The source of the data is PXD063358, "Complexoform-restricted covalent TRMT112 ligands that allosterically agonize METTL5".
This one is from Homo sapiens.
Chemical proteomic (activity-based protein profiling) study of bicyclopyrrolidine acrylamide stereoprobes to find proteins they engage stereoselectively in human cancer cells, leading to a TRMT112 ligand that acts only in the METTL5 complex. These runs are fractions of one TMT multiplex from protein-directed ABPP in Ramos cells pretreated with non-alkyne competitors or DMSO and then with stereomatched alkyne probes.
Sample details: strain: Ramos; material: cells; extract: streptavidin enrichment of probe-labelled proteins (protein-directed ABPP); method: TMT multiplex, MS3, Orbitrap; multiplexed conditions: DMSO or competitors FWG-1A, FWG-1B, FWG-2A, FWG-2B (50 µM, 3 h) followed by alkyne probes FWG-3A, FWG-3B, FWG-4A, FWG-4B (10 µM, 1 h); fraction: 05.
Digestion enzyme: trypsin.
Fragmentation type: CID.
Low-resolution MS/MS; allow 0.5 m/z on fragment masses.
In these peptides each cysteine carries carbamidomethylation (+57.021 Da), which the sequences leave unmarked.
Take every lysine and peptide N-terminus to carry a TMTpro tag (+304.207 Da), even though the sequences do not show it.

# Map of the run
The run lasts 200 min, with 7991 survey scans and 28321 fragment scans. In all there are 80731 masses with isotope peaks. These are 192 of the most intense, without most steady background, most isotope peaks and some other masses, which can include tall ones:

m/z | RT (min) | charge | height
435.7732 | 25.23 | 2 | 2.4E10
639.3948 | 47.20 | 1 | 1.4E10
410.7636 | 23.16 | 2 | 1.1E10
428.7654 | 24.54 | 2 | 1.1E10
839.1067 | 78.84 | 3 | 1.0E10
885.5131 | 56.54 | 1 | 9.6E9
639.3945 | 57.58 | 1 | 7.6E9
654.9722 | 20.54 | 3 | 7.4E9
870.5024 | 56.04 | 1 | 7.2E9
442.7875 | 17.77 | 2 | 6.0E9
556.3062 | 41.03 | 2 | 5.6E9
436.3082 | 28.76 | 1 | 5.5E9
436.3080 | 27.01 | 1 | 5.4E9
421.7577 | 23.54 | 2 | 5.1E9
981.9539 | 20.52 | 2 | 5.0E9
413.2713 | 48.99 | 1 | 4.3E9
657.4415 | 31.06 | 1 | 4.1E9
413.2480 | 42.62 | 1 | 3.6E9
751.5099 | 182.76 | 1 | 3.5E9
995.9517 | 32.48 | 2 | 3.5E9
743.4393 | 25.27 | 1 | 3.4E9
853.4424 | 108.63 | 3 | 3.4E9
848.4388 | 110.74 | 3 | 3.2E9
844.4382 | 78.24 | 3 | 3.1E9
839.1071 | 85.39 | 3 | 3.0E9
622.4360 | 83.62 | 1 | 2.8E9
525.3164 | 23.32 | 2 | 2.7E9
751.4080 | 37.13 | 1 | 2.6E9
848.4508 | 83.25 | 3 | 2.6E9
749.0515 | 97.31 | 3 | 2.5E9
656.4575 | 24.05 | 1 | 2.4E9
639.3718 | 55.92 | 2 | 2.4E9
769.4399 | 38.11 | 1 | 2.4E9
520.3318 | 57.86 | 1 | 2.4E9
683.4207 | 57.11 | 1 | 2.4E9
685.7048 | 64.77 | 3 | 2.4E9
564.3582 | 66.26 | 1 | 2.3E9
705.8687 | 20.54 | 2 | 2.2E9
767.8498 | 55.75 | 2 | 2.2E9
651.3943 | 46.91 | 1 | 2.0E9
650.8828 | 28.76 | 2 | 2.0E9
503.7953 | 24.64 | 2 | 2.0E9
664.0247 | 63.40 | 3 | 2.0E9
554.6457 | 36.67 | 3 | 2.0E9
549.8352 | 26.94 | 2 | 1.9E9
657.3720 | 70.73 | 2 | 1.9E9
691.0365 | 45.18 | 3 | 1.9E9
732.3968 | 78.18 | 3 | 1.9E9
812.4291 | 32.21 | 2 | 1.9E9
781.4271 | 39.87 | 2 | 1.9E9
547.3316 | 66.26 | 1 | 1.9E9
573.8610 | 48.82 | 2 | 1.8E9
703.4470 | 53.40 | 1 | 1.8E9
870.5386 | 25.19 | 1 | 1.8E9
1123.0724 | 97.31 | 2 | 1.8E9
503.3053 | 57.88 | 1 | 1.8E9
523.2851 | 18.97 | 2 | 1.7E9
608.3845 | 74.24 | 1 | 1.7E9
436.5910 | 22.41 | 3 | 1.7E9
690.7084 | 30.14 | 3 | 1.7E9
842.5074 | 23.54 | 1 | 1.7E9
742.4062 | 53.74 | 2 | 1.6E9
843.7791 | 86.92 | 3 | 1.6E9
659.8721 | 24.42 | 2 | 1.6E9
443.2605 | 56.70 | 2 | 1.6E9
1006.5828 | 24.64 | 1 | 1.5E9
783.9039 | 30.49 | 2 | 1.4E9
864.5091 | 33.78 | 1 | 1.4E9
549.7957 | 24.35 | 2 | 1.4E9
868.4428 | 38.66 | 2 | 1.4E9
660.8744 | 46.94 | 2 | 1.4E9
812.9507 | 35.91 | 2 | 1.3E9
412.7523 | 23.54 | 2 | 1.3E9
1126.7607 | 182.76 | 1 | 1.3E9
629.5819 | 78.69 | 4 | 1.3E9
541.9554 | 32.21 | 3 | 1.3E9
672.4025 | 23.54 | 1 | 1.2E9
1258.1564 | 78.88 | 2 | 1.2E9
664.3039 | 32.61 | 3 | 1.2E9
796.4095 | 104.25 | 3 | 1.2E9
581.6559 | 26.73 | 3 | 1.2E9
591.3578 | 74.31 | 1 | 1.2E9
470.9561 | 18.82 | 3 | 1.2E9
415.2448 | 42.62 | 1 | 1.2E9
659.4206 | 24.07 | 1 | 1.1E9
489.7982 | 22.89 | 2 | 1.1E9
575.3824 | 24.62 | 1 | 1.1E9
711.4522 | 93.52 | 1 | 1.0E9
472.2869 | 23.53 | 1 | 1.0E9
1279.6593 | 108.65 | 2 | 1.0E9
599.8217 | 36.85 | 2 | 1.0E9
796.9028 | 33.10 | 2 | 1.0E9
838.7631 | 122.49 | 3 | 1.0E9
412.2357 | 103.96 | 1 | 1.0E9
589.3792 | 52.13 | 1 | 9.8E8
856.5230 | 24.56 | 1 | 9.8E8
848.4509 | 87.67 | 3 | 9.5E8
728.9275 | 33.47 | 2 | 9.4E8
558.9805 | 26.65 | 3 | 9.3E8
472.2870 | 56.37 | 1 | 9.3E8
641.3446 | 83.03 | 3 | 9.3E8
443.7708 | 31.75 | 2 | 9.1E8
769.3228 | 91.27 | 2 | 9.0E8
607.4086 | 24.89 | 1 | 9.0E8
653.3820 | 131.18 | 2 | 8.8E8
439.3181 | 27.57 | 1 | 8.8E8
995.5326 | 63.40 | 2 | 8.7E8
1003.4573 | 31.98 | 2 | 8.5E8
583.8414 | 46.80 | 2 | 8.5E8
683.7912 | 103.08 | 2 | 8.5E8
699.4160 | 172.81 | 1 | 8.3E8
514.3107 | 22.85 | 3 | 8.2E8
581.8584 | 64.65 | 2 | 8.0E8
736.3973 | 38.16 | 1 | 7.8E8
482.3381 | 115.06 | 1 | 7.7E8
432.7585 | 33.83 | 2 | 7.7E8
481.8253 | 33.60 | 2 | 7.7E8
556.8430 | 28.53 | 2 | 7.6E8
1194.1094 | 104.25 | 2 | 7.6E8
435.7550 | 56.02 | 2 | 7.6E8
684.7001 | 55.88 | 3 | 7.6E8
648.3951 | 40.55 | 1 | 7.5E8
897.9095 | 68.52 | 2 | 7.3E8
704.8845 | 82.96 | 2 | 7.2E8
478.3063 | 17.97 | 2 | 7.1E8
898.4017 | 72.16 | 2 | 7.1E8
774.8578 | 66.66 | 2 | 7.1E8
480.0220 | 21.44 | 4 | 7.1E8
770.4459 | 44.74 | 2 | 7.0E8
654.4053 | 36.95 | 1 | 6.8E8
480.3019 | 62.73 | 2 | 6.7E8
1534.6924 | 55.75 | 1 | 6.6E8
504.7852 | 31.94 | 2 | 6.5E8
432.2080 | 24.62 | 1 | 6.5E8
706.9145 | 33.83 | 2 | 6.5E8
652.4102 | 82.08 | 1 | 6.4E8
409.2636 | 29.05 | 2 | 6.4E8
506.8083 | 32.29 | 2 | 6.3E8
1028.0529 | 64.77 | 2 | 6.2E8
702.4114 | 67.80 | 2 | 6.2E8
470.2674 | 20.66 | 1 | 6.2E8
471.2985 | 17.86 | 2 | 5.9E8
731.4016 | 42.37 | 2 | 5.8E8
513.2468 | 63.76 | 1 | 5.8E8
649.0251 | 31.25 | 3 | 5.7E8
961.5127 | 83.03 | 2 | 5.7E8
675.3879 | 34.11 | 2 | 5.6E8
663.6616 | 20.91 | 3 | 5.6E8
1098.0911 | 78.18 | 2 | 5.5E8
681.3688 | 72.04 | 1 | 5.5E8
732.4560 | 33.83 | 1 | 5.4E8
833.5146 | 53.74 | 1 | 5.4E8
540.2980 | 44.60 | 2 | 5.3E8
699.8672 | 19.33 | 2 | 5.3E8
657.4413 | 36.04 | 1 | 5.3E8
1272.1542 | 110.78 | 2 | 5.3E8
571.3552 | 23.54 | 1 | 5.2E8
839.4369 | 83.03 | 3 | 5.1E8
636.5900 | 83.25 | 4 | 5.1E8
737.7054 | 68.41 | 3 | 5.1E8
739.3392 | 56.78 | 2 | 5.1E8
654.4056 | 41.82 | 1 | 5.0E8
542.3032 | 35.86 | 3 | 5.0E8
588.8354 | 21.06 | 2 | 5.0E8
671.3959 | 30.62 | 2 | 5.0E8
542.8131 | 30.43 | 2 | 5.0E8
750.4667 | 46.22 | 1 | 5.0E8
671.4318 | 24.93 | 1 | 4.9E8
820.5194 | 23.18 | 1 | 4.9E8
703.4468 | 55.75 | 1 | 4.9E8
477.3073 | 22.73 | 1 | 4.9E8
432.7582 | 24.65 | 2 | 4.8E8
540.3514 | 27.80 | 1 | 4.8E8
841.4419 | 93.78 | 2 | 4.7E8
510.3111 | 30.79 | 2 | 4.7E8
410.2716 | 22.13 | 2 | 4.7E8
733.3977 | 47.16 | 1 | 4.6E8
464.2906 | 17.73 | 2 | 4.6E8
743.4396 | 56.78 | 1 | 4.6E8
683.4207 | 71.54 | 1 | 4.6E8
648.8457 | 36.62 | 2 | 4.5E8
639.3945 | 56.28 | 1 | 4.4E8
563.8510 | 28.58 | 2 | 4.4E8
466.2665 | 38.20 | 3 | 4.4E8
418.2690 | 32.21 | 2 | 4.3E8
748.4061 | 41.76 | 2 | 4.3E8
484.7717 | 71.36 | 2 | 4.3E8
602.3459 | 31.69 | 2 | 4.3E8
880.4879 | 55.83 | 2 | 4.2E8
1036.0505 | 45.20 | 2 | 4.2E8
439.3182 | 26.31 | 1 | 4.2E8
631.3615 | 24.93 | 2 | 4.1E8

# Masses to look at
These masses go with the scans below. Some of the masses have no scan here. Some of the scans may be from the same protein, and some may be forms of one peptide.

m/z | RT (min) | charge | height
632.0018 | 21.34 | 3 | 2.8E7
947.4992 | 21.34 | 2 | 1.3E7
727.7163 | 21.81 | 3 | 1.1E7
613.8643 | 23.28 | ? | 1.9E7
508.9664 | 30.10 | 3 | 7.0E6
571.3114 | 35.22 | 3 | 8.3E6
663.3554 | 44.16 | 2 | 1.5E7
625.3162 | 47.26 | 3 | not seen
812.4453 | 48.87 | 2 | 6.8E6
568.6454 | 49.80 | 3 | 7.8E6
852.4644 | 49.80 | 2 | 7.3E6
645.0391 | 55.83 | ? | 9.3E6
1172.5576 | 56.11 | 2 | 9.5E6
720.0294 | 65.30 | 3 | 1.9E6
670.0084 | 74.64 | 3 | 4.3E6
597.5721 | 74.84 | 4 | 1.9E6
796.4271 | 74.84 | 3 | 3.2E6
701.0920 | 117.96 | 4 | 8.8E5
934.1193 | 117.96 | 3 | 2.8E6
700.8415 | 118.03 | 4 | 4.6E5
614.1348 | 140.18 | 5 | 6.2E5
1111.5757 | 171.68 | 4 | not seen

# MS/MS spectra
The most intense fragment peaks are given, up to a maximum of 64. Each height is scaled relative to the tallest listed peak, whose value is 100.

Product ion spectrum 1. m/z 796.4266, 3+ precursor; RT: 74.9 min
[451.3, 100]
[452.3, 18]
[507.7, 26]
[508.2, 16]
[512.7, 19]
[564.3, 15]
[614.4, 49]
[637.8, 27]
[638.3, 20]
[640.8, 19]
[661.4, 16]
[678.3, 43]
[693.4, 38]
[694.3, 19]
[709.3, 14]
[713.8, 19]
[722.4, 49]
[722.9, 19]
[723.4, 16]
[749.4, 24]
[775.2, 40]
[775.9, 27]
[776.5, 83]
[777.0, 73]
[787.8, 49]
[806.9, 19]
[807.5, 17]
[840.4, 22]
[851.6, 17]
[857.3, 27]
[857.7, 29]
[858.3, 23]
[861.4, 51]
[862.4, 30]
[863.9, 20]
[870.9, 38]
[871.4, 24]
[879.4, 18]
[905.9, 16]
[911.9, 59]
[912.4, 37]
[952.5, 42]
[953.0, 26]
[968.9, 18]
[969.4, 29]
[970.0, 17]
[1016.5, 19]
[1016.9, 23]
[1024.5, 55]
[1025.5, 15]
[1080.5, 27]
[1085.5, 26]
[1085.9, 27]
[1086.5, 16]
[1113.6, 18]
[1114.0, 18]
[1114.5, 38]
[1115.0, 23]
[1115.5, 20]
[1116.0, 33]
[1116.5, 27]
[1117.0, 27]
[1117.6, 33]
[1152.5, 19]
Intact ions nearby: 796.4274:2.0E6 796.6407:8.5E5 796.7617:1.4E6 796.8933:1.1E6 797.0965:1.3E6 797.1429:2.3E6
Top candidate: LQDNVREDLYEAADK
Reliability: secure, 99%
Matched peaks: 451.3 [y1], 452.3 [y1 13C], 661.4 [b3], 857.7 [b5-NH3], 911.9 [b13++], 969.4 [b14++], 1113.6 [y7]

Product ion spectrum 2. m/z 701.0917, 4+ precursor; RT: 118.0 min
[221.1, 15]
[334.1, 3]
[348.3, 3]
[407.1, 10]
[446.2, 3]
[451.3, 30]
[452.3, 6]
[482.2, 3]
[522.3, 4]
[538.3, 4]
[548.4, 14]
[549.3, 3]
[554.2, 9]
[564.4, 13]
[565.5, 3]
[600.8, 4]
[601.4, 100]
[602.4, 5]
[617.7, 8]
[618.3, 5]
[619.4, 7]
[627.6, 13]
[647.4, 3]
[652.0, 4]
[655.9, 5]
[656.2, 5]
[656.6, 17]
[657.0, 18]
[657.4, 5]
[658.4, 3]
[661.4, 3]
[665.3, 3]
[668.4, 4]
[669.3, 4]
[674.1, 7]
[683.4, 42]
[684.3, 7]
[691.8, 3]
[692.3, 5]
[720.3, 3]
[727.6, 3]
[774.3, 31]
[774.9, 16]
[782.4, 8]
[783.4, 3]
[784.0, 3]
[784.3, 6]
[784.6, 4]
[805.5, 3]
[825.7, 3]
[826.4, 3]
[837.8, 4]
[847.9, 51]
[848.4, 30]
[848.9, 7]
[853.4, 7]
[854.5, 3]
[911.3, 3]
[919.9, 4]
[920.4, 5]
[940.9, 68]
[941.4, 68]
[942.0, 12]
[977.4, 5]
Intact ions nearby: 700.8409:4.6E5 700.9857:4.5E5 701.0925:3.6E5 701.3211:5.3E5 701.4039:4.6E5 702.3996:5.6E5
Top candidate: AGDQEEESCEFSSALEYLK at M+1
Reliability: favoured, 70%
Matched peaks: 348.3 [a1], 451.3 [y1], 452.3 [y1 13C], 548.4 [b3], 549.3 [b3 13C], 564.4 [y2], 565.5 [y2 13C], 727.6 [y3], 805.5 [b5]

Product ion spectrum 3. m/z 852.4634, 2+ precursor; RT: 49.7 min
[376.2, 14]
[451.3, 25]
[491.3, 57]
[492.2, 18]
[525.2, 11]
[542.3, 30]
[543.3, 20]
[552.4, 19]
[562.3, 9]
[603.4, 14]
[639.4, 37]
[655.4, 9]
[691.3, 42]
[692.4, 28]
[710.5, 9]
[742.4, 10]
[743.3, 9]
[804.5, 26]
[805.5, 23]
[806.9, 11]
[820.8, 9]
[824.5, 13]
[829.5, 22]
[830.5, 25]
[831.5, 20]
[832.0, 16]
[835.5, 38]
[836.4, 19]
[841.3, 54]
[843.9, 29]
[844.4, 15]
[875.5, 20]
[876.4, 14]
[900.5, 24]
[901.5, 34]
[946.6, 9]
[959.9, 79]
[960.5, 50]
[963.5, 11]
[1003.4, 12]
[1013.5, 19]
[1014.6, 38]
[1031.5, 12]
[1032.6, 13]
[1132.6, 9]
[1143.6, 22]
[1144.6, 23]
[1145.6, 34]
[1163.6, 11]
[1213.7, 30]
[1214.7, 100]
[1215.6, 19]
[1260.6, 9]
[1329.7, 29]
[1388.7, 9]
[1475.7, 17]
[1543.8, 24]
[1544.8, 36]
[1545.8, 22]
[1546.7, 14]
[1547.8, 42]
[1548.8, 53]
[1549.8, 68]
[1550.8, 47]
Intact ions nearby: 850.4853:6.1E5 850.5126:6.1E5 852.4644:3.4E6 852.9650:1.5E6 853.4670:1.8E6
Top candidate: ADAEIASSLPAAQR
Reliability: secure, 99%
Matched peaks: 376.2 [b1], 491.3 [b2], 492.2 [b2 13C], 542.3 [y5], 562.3 [b3], 655.4 [y6], 691.3 [b4], 742.4 [y7], 804.5 [b5], 829.5 [y8], 875.5 [b6], 876.4 [b6 13C], 900.5 [y9], 1013.5 [y10], 1031.5 [b8-H2O], 1144.6 [b9-H2O], 1213.7 [y12]

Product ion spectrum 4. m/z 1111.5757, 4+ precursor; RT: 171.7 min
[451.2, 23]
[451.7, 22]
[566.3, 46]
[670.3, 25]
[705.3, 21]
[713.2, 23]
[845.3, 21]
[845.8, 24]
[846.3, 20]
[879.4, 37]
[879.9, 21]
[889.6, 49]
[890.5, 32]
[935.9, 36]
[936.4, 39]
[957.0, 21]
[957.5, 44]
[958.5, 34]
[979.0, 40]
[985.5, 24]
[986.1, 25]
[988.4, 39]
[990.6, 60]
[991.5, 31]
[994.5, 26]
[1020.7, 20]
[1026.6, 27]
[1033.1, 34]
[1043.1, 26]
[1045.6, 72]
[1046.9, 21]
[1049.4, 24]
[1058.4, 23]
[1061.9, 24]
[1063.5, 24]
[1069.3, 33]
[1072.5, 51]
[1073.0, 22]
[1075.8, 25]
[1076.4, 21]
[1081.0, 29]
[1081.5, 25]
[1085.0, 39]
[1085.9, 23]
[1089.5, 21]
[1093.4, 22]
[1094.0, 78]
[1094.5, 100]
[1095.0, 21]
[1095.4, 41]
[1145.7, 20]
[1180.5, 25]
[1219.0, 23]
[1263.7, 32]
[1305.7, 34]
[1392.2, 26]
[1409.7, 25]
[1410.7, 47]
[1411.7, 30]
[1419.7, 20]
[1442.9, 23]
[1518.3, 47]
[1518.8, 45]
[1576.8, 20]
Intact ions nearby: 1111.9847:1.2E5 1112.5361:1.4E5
Top candidate: SYDDQLAQIAPETVPEDFILGIEDDTSSVTPVELK
Reliability: uncertain, 60%
Matched peaks: 451.2 [y1], 670.3 [b3], 889.6 [y5], 890.5 [y5 13C], 990.6 [y6], 991.5 [y6 13C], 1026.6 [b6], 1089.5 [y7 or b17++], 1219.0 [b19++], 1263.7 [y9], 1409.7 [b10], 1518.3 [y25++], 1576.8 [y12-H2O]

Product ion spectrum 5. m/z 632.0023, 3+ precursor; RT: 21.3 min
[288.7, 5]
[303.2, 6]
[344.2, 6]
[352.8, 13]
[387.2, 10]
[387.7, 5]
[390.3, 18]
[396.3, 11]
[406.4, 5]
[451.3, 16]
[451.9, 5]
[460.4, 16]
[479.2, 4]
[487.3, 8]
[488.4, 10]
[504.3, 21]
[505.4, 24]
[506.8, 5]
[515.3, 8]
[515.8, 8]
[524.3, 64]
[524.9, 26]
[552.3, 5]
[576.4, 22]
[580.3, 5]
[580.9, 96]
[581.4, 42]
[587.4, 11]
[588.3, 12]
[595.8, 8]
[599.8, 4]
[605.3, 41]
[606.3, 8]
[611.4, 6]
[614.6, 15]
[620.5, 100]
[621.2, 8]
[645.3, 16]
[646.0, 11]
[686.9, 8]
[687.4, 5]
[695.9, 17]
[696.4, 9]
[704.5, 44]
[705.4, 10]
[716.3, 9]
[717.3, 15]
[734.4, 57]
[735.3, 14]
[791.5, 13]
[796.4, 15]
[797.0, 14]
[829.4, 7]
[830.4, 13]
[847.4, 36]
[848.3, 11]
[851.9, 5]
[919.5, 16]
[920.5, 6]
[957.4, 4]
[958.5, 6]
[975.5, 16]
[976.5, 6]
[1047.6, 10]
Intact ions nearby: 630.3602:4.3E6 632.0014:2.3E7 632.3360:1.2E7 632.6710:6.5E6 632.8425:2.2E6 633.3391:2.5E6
Top candidate: TVAQSQQLETNSQR
Reliability: secure, 99%
Matched peaks: 303.2 [y2], 390.3 [y3], 406.4 [b1], 479.2 [y8-H2O++], 487.3 [y4-NH3 or b2-H2O], 488.4 [y8++], 504.3 [y4], 505.4 [b2], 515.3 [b7-H2O++], 524.3 [b7++], 552.3 [y9++], 576.4 [b3], 580.9 [b8++], 588.3 [y5-NH3], 595.8 [y10++], 605.3 [y5], 606.3 [y5 13C], 645.3 [b9++], 696.4 [b10++], 704.5 [b4], 705.4 [b4 13C], 716.3 [y6-H2O], 717.3 [y6-NH3], 734.4 [y6], 735.3 [y6 13C], 791.5 [b5], 796.4 [b12++], 829.4 [y7-H2O], 830.4 [y7-NH3], 847.4 [y7], 848.3 [y7 13C], 919.5 [b6], 920.5 [b6 13C], 958.5 [y8-NH3], 975.5 [y8], 976.5 [y8 13C], 1047.6 [b7]

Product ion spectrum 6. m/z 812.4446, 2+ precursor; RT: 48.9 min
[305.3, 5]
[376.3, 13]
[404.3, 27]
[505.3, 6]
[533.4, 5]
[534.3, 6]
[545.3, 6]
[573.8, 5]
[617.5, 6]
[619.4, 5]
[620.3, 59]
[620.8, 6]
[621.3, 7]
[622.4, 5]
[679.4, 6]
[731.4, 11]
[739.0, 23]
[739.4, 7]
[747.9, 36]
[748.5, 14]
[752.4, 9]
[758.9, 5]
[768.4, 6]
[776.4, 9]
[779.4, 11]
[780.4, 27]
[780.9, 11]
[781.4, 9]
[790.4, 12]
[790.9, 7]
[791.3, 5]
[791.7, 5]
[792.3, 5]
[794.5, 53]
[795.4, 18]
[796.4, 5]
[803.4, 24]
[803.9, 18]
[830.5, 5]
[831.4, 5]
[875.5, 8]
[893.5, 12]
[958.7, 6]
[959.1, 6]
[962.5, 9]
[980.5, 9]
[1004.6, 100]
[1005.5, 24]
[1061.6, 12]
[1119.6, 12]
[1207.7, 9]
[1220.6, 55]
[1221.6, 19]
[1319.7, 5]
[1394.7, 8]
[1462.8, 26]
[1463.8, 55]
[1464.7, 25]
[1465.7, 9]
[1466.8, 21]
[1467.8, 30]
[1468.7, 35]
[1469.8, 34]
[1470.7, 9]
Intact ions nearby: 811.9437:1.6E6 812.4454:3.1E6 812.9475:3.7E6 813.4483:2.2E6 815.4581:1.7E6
Top candidate: VTDSSVSVQLRE
Reliability: secure, 99%
Matched peaks: 376.3 [a1], 404.3 [b1], 505.3 [b2], 545.3 [y4], 620.3 [b3], 679.4 [a4], 731.4 [y6], 739.0 [b11++], 776.4 [b5-H2O], 794.5 [b5], 795.4 [b5 13C], 803.4 [p-H2O++], 830.5 [y7], 875.5 [b6-H2O], 893.5 [b6], 962.5 [b7-H2O], 980.5 [b7], 1004.6 [y9], 1005.5 [y9 13C], 1061.6 [b8-H2O], 1119.6 [y10], 1207.7 [b9], 1220.6 [y11], 1221.6 [y11 13C]

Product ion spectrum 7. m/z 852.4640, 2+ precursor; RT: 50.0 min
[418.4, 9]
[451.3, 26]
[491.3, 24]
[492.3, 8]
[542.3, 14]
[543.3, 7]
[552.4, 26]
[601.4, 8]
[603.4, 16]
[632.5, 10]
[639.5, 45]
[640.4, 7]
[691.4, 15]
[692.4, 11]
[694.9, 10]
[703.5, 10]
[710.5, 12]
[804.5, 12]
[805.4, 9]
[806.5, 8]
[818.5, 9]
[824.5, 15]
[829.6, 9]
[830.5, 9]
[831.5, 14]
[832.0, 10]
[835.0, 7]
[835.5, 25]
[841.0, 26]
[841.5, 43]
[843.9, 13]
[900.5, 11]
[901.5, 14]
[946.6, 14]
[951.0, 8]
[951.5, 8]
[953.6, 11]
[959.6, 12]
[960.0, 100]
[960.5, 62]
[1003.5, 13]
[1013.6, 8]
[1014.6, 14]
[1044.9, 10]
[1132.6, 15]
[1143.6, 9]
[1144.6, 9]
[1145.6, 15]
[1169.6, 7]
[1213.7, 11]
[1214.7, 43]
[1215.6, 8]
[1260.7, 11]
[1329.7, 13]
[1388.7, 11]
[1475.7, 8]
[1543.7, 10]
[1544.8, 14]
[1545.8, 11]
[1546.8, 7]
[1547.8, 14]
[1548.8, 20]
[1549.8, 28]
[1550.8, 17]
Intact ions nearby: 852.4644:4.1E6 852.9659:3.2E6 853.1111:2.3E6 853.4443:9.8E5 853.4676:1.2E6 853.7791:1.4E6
Same precursor as scan 3 and at about the same time. Recurring here: that scan's b2, b4, b5, y5, y8, y9, y10 and y12.
Top candidate: ADAEIASSLPAAQR
Reliability: probable, 90%
Matched peaks: 491.3 [b2], 492.3 [b2 13C], 542.3 [y5], 691.4 [b4], 804.5 [b5], 829.6 [y8], 900.5 [y9], 1013.6 [y10], 1213.7 [y12]

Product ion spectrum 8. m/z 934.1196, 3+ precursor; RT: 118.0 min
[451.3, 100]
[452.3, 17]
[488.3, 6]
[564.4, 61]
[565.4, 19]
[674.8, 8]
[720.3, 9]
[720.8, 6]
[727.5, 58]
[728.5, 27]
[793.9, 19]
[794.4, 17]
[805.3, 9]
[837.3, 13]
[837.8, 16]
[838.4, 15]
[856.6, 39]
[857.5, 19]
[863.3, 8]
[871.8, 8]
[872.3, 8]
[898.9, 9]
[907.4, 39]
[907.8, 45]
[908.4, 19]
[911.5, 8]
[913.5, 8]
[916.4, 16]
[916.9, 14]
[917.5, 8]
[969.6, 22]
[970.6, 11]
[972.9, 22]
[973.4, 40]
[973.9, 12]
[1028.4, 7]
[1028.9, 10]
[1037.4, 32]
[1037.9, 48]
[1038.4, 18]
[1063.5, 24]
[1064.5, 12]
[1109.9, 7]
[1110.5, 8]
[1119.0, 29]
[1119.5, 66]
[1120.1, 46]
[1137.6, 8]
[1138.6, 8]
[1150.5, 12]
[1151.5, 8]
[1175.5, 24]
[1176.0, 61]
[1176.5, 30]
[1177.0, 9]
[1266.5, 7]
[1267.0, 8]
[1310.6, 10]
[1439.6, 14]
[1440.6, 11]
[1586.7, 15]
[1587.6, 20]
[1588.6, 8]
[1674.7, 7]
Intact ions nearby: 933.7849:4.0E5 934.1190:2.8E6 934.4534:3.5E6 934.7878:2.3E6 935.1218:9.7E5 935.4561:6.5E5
Top candidate: AGDQEEESCEFSSALEYLK
Reliability: secure, 99%
Matched peaks: 451.3 [y1], 452.3 [y1 13C], 564.4 [y2], 565.4 [y2 13C], 720.3 [b10++], 727.5 [y3], 728.5 [y3 13C], 793.9 [b11++], 805.3 [b5], 837.8 [b12++], 856.6 [y4], 857.5 [y4 13C], 871.8 [b13-H2O++], 907.4 [b14-H2O++], 916.9 [b14++], 969.6 [y5], 970.6 [y5 13C], 973.4 [b15++], 1028.4 [b16-H2O++], 1037.9 [b16++], 1063.5 [b7], 1064.5 [b7 13C], 1109.9 [b17-H2O++], 1119.5 [b17++], 1150.5 [b8], 1151.5 [b8 13C], 1176.0 [b18++], 1310.6 [b9], 1439.6 [b10], 1440.6 [b10 13C], 1586.7 [b11]

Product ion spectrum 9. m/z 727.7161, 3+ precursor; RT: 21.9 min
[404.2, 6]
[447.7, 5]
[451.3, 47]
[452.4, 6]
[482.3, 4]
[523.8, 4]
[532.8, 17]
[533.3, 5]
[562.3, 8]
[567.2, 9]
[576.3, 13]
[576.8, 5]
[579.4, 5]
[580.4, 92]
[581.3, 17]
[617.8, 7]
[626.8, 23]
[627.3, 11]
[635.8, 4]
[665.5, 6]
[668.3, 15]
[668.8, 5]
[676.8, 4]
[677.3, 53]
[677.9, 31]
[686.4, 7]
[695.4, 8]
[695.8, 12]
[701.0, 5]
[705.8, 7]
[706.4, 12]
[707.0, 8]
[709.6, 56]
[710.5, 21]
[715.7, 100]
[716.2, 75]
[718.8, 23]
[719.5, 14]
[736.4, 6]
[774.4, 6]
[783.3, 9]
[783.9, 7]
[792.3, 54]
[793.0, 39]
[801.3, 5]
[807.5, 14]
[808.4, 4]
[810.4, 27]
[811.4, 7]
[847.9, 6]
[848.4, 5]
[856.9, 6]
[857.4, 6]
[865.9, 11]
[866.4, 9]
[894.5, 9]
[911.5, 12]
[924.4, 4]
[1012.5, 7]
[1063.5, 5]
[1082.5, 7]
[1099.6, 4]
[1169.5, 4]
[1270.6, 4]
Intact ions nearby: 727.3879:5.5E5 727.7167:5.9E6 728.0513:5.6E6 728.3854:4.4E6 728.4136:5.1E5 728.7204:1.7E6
Top candidate: TSTAAASSTSTTTEEK
Reliability: secure, 99%
Matched peaks: 451.3 [y1], 452.4 [y1 13C], 482.3 [b8-H2O++], 532.8 [b9-H2O++], 562.3 [y2-H2O], 576.3 [b10-H2O++ or b3-H2O], 580.4 [y2], 581.3 [y2 13C], 626.8 [b11-H2O++], 665.5 [b4], 677.3 [b12-H2O++], 686.4 [b12++], 736.4 [b5], 792.3 [b14-H2O++], 807.5 [b6], 808.4 [b6 13C], 810.4 [y4], 811.4 [y4 13C], 865.9 [b15++], 894.5 [b7], 911.5 [y5], 1012.5 [y6], 1099.6 [y7], 1169.5 [b10], 1270.6 [b11]

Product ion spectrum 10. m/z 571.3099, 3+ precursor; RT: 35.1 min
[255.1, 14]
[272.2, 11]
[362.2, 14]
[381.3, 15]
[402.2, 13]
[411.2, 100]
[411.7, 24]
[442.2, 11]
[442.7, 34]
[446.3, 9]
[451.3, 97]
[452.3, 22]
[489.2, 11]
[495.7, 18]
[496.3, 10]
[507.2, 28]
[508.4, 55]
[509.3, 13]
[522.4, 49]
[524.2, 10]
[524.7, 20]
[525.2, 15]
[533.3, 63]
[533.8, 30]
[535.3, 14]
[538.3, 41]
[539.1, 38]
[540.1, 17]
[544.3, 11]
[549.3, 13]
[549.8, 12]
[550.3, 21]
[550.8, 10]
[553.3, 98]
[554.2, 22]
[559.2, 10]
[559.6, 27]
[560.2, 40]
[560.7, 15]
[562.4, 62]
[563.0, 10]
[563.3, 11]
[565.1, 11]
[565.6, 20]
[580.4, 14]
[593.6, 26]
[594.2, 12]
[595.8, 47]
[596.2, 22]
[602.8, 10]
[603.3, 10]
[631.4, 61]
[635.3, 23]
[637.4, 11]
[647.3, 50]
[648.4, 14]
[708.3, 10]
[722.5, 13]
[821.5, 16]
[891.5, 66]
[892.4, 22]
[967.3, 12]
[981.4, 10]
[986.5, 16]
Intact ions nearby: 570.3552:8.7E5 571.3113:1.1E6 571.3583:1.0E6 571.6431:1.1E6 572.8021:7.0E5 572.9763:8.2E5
Top candidate: NLDPM(ox)PSEGK
Reliability: secure, 99%
Matched peaks: 411.2 [y5++], 446.3 [b5++], 451.3 [y1], 452.3 [y1 13C], 508.4 [y2], 509.3 [y2 13C], 533.3 [y7++], 538.3 [b7++], 565.6 [p-H2O+++], 602.8 [b8++], 631.4 [b9++], 637.4 [y3], 647.3 [b3 or y9++], 821.5 [y5], 891.5 [b5], 892.4 [b5 13C]

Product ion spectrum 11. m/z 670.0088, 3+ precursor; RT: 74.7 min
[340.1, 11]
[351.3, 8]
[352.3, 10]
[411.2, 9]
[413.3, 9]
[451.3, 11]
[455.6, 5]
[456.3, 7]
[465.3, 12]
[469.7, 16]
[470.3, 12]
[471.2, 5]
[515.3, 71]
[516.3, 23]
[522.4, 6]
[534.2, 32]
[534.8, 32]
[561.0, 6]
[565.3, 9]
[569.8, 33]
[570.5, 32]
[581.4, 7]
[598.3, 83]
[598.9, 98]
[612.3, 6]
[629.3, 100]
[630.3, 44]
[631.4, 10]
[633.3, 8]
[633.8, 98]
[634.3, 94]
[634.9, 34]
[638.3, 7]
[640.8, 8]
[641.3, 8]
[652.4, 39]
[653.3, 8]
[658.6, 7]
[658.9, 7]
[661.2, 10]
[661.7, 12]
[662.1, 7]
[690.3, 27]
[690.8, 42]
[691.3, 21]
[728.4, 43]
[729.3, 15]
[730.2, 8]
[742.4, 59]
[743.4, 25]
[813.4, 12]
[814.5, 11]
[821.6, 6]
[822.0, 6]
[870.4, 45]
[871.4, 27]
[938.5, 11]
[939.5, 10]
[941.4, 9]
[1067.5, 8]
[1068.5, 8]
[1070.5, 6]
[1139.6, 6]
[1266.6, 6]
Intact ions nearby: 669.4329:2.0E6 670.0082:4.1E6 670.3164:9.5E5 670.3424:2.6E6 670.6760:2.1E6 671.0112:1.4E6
Top candidate: EM(ox)FPIEAGAINPENR
Reliability: secure, 99%
Matched peaks: 413.3 [b4++], 515.3 [y4], 516.3 [y4 13C], 561.0 [b7-H2O++], 569.8 [b7++], 581.4 [b2], 598.3 [b8++], 612.3 [y5-NH3], 629.3 [y5], 630.3 [y5 13C], 633.8 [b9++], 640.8 [y12++], 690.8 [b10++], 728.4 [b3], 729.3 [b3 13C], 742.4 [y6], 743.4 [y6 13C], 813.4 [y7], 870.4 [y8], 871.4 [y8 13C], 938.5 [b5], 941.4 [y9], 1067.5 [b6], 1070.5 [y10], 1266.6 [b9]

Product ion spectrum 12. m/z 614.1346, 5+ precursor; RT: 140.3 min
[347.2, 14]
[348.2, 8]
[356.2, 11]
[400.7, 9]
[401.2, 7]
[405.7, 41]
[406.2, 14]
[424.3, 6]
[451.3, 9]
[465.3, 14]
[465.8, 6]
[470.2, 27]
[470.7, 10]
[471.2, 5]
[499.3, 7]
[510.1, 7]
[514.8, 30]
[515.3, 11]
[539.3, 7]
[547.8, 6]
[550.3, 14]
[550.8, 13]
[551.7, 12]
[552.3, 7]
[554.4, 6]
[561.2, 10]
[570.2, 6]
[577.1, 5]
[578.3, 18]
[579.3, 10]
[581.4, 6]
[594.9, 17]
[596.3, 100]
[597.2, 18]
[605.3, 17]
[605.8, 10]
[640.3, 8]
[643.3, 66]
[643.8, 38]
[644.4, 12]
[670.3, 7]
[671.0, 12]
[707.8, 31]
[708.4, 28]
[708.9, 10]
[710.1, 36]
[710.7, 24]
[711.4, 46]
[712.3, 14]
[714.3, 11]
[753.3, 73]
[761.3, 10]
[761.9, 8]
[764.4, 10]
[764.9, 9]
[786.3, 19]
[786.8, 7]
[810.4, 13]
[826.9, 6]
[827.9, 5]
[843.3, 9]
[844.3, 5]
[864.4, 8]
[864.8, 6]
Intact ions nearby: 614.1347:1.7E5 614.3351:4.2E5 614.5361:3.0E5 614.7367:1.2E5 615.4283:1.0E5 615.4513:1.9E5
Top candidate: AYTAVEGDEVSLLEGEAVEVIHK
Reliability: secure, 99%
Matched peaks: 451.3 [y1], 539.3 [b2], 640.3 [b3], 643.3 [y9++], 707.8 [y10++], 710.1 [y17+++], 711.4 [b4], 712.3 [b4 13C], 753.3 [y18+++], 764.4 [y11++], 810.4 [b5], 826.9 [b13++], 864.4 [y13++]

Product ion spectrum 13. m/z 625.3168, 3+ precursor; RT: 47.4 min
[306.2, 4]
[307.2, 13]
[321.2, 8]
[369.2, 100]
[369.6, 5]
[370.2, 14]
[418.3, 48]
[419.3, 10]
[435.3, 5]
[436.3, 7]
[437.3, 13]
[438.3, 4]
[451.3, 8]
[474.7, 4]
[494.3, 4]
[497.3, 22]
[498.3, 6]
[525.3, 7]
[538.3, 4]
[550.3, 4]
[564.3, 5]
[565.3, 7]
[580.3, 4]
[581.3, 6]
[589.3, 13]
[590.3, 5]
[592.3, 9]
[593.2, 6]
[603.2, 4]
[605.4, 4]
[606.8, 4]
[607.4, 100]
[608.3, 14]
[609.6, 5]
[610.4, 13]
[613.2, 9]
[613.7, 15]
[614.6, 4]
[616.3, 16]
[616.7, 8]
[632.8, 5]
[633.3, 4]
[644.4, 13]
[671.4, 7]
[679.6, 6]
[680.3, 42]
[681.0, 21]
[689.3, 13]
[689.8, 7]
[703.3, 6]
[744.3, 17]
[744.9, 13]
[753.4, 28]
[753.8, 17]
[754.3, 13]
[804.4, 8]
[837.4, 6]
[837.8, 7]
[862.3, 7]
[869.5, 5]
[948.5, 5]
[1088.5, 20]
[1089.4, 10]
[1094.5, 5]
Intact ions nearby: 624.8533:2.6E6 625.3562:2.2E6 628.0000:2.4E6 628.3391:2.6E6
Top candidate: LPECGSGDGSLQPPR
Reliability: secure, 99%
Matched peaks: 369.2 [y3], 418.3 [b1], 419.3 [b1 13C], 435.3 [y8++], 494.3 [b7-H2O++], 497.3 [y4], 498.3 [y4 13C], 580.3 [b9-H2O++], 589.3 [b9++], 592.3 [y5-H2O], 610.4 [y5], 616.3 [y12++ or a3], 632.8 [b10++], 644.4 [b3], 680.3 [y13++], 689.3 [b11++], 744.3 [b12-H2O++], 753.4 [b12++], 804.4 [b4], 869.5 [y8], 948.5 [b6]

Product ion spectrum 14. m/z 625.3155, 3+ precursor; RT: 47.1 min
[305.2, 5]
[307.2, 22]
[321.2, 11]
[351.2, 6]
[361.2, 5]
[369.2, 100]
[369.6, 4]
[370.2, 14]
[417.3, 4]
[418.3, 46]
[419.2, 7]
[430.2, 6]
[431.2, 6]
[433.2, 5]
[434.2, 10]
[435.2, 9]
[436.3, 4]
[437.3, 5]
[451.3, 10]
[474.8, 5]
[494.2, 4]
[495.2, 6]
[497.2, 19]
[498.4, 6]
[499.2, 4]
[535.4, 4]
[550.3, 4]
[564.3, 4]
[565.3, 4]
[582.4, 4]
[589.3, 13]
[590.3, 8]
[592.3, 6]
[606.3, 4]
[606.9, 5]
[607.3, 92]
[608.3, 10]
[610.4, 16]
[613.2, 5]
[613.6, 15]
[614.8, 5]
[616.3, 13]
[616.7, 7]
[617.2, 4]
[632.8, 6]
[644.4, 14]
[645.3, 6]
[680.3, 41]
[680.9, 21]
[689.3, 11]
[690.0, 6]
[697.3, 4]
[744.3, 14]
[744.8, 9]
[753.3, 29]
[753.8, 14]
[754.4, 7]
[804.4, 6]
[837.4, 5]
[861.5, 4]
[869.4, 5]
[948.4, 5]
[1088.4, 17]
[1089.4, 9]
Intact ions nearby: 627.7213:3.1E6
The same precursor as scan 13 and at about the same time. Shared peaks include that scan's b10++, b11++, b12++, y3, y4, y5, y8 and y13++.
Top candidate: LPECGSGDGSLQPPR
Reliability: secure, 99%
Matched peaks: 351.2 [y3-H2O], 369.2 [y3], 418.3 [b1], 419.2 [b1 13C], 497.2 [y4], 498.4 [y4 13C], 589.3 [b9++], 610.4 [y5], 632.8 [b10++], 644.4 [b3], 645.3 [b3 13C], 680.3 [y13++], 689.3 [b11++], 697.3 [y6], 744.3 [b12-H2O++], 753.3 [b12++], 804.4 [b4], 861.5 [b5], 869.4 [y8], 948.4 [b6]

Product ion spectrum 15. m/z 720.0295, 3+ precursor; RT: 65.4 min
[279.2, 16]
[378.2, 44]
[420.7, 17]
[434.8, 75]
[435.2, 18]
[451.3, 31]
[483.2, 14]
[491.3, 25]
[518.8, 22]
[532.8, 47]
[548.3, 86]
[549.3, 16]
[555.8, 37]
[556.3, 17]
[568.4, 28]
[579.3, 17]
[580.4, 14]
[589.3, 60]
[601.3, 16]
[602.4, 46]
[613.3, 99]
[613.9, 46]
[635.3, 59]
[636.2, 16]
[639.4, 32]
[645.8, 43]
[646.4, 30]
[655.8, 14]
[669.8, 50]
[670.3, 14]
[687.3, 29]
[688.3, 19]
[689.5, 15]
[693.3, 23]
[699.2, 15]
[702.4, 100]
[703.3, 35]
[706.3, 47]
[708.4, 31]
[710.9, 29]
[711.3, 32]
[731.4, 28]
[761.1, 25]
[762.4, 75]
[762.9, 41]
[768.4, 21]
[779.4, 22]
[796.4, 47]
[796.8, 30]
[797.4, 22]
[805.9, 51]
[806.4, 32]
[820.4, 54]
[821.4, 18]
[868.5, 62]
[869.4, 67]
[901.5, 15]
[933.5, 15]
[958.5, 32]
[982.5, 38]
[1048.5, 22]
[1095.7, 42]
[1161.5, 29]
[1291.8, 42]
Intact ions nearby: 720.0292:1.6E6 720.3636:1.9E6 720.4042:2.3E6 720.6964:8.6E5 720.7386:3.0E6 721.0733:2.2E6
Top candidate: TPHDILEDINASPEM(ox)R
Reliability: secure, 99%
Matched peaks: 378.2 [a1 or b4++], 434.8 [b5++], 451.3 [y3], 491.3 [b6++], 548.3 [y4], 549.3 [y4 13C], 555.8 [b7++], 589.3 [y10++], 613.3 [b8++], 635.3 [y5], 636.2 [y5 13C], 645.8 [y11++], 669.8 [b9++], 693.3 [y12-H2O++], 702.4 [y12++], 706.3 [y6], 762.4 [b11++], 805.9 [b12++], 820.4 [y7], 821.4 [y7 13C], 868.5 [b5], 933.5 [y8], 1048.5 [y9]

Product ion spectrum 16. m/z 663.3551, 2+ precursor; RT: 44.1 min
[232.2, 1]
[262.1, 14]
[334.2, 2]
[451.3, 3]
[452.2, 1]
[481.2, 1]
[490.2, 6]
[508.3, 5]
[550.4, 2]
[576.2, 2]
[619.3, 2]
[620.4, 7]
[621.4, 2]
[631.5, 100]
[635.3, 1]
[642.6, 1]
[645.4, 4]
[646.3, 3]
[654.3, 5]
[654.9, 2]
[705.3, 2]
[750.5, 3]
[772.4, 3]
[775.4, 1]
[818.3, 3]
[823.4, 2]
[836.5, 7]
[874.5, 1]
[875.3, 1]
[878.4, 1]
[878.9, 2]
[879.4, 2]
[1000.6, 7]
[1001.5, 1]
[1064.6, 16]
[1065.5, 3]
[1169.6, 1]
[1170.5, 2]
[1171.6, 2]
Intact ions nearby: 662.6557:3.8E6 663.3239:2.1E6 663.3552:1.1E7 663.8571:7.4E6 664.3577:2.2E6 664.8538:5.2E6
Top candidate: M(ox)VGLDIDSR
Reliability: secure, 99%
Matched peaks: 262.1 [y2], 490.2 [y4], 654.3 [p-H2O++], 818.3 [b5-H2O], 836.5 [b5], 1064.6 [b7], 1065.5 [b7 13C]

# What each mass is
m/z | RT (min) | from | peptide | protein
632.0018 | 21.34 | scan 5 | TVAQSQQLETNSQR | RFC3
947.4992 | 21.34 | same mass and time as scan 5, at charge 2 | TVAQSQQLETNSQR | RFC3
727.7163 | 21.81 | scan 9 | TSTAAASSTSTTTEEK | TMEM131L
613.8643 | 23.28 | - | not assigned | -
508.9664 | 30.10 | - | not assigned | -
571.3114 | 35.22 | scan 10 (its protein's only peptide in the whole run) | NLDPM(ox)PSEGK | SLC37A4 (rests on one peptide)
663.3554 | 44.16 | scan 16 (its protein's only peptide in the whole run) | M(ox)VGLDIDSR | MEPCE (rests on one peptide)
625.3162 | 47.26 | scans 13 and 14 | LPECGSGDGSLQPPR | POLRMT
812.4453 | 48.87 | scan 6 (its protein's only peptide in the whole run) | VTDSSVSVQLRE | NCCRP1 (rests on one peptide)
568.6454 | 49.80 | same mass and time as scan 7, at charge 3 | ADAEIASSLPAAQR | TMEM131L
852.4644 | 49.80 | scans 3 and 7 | ADAEIASSLPAAQR | TMEM131L
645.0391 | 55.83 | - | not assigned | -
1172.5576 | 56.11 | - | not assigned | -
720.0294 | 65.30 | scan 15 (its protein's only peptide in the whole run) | TPHDILEDINASPEM(ox)R | NCOA3 (rests on one peptide)
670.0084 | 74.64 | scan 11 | EM(ox)FPIEAGAINPENR | NCF1B (or a close relative)
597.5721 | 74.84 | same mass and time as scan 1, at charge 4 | LQDNVREDLYEAADK | PTGES2
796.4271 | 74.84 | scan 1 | LQDNVREDLYEAADK | PTGES2
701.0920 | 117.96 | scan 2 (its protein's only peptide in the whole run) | AGDQEEESCEFSSALEYLK at M+1 (uncertain) | SREBF2, if the peptide is right (rests on one peptide)
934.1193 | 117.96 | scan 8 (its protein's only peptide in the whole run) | AGDQEEESCEFSSALEYLK | SREBF2 (rests on one peptide)
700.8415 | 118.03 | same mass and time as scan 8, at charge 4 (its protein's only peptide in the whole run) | AGDQEEESCEFSSALEYLK | SREBF2 (rests on one peptide)
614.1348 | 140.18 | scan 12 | AYTAVEGDEVSLLEGEAVEVIHK | NCF1B (or a close relative)
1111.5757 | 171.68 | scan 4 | SYDDQLAQIAPETVPEDFILGIEDDTSSVTPVELK (uncertain) | MALSU1, if the peptide is right

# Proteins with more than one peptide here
- Scans 3, 7 and 9: 2 peptides of Transmembrane protein 131-like (TMEM131L, A2VDJ0). These scans cover residues 989-1004 and 1270-1283 of its 1609 residues.
- Scans 11 and 12: 2 peptides of Putative neutrophil cytosol factor 1B (NCF1B, A6NI72). These scans cover residues 57-71 and 237-259 of its 391 residues. Each could also come from a close relative.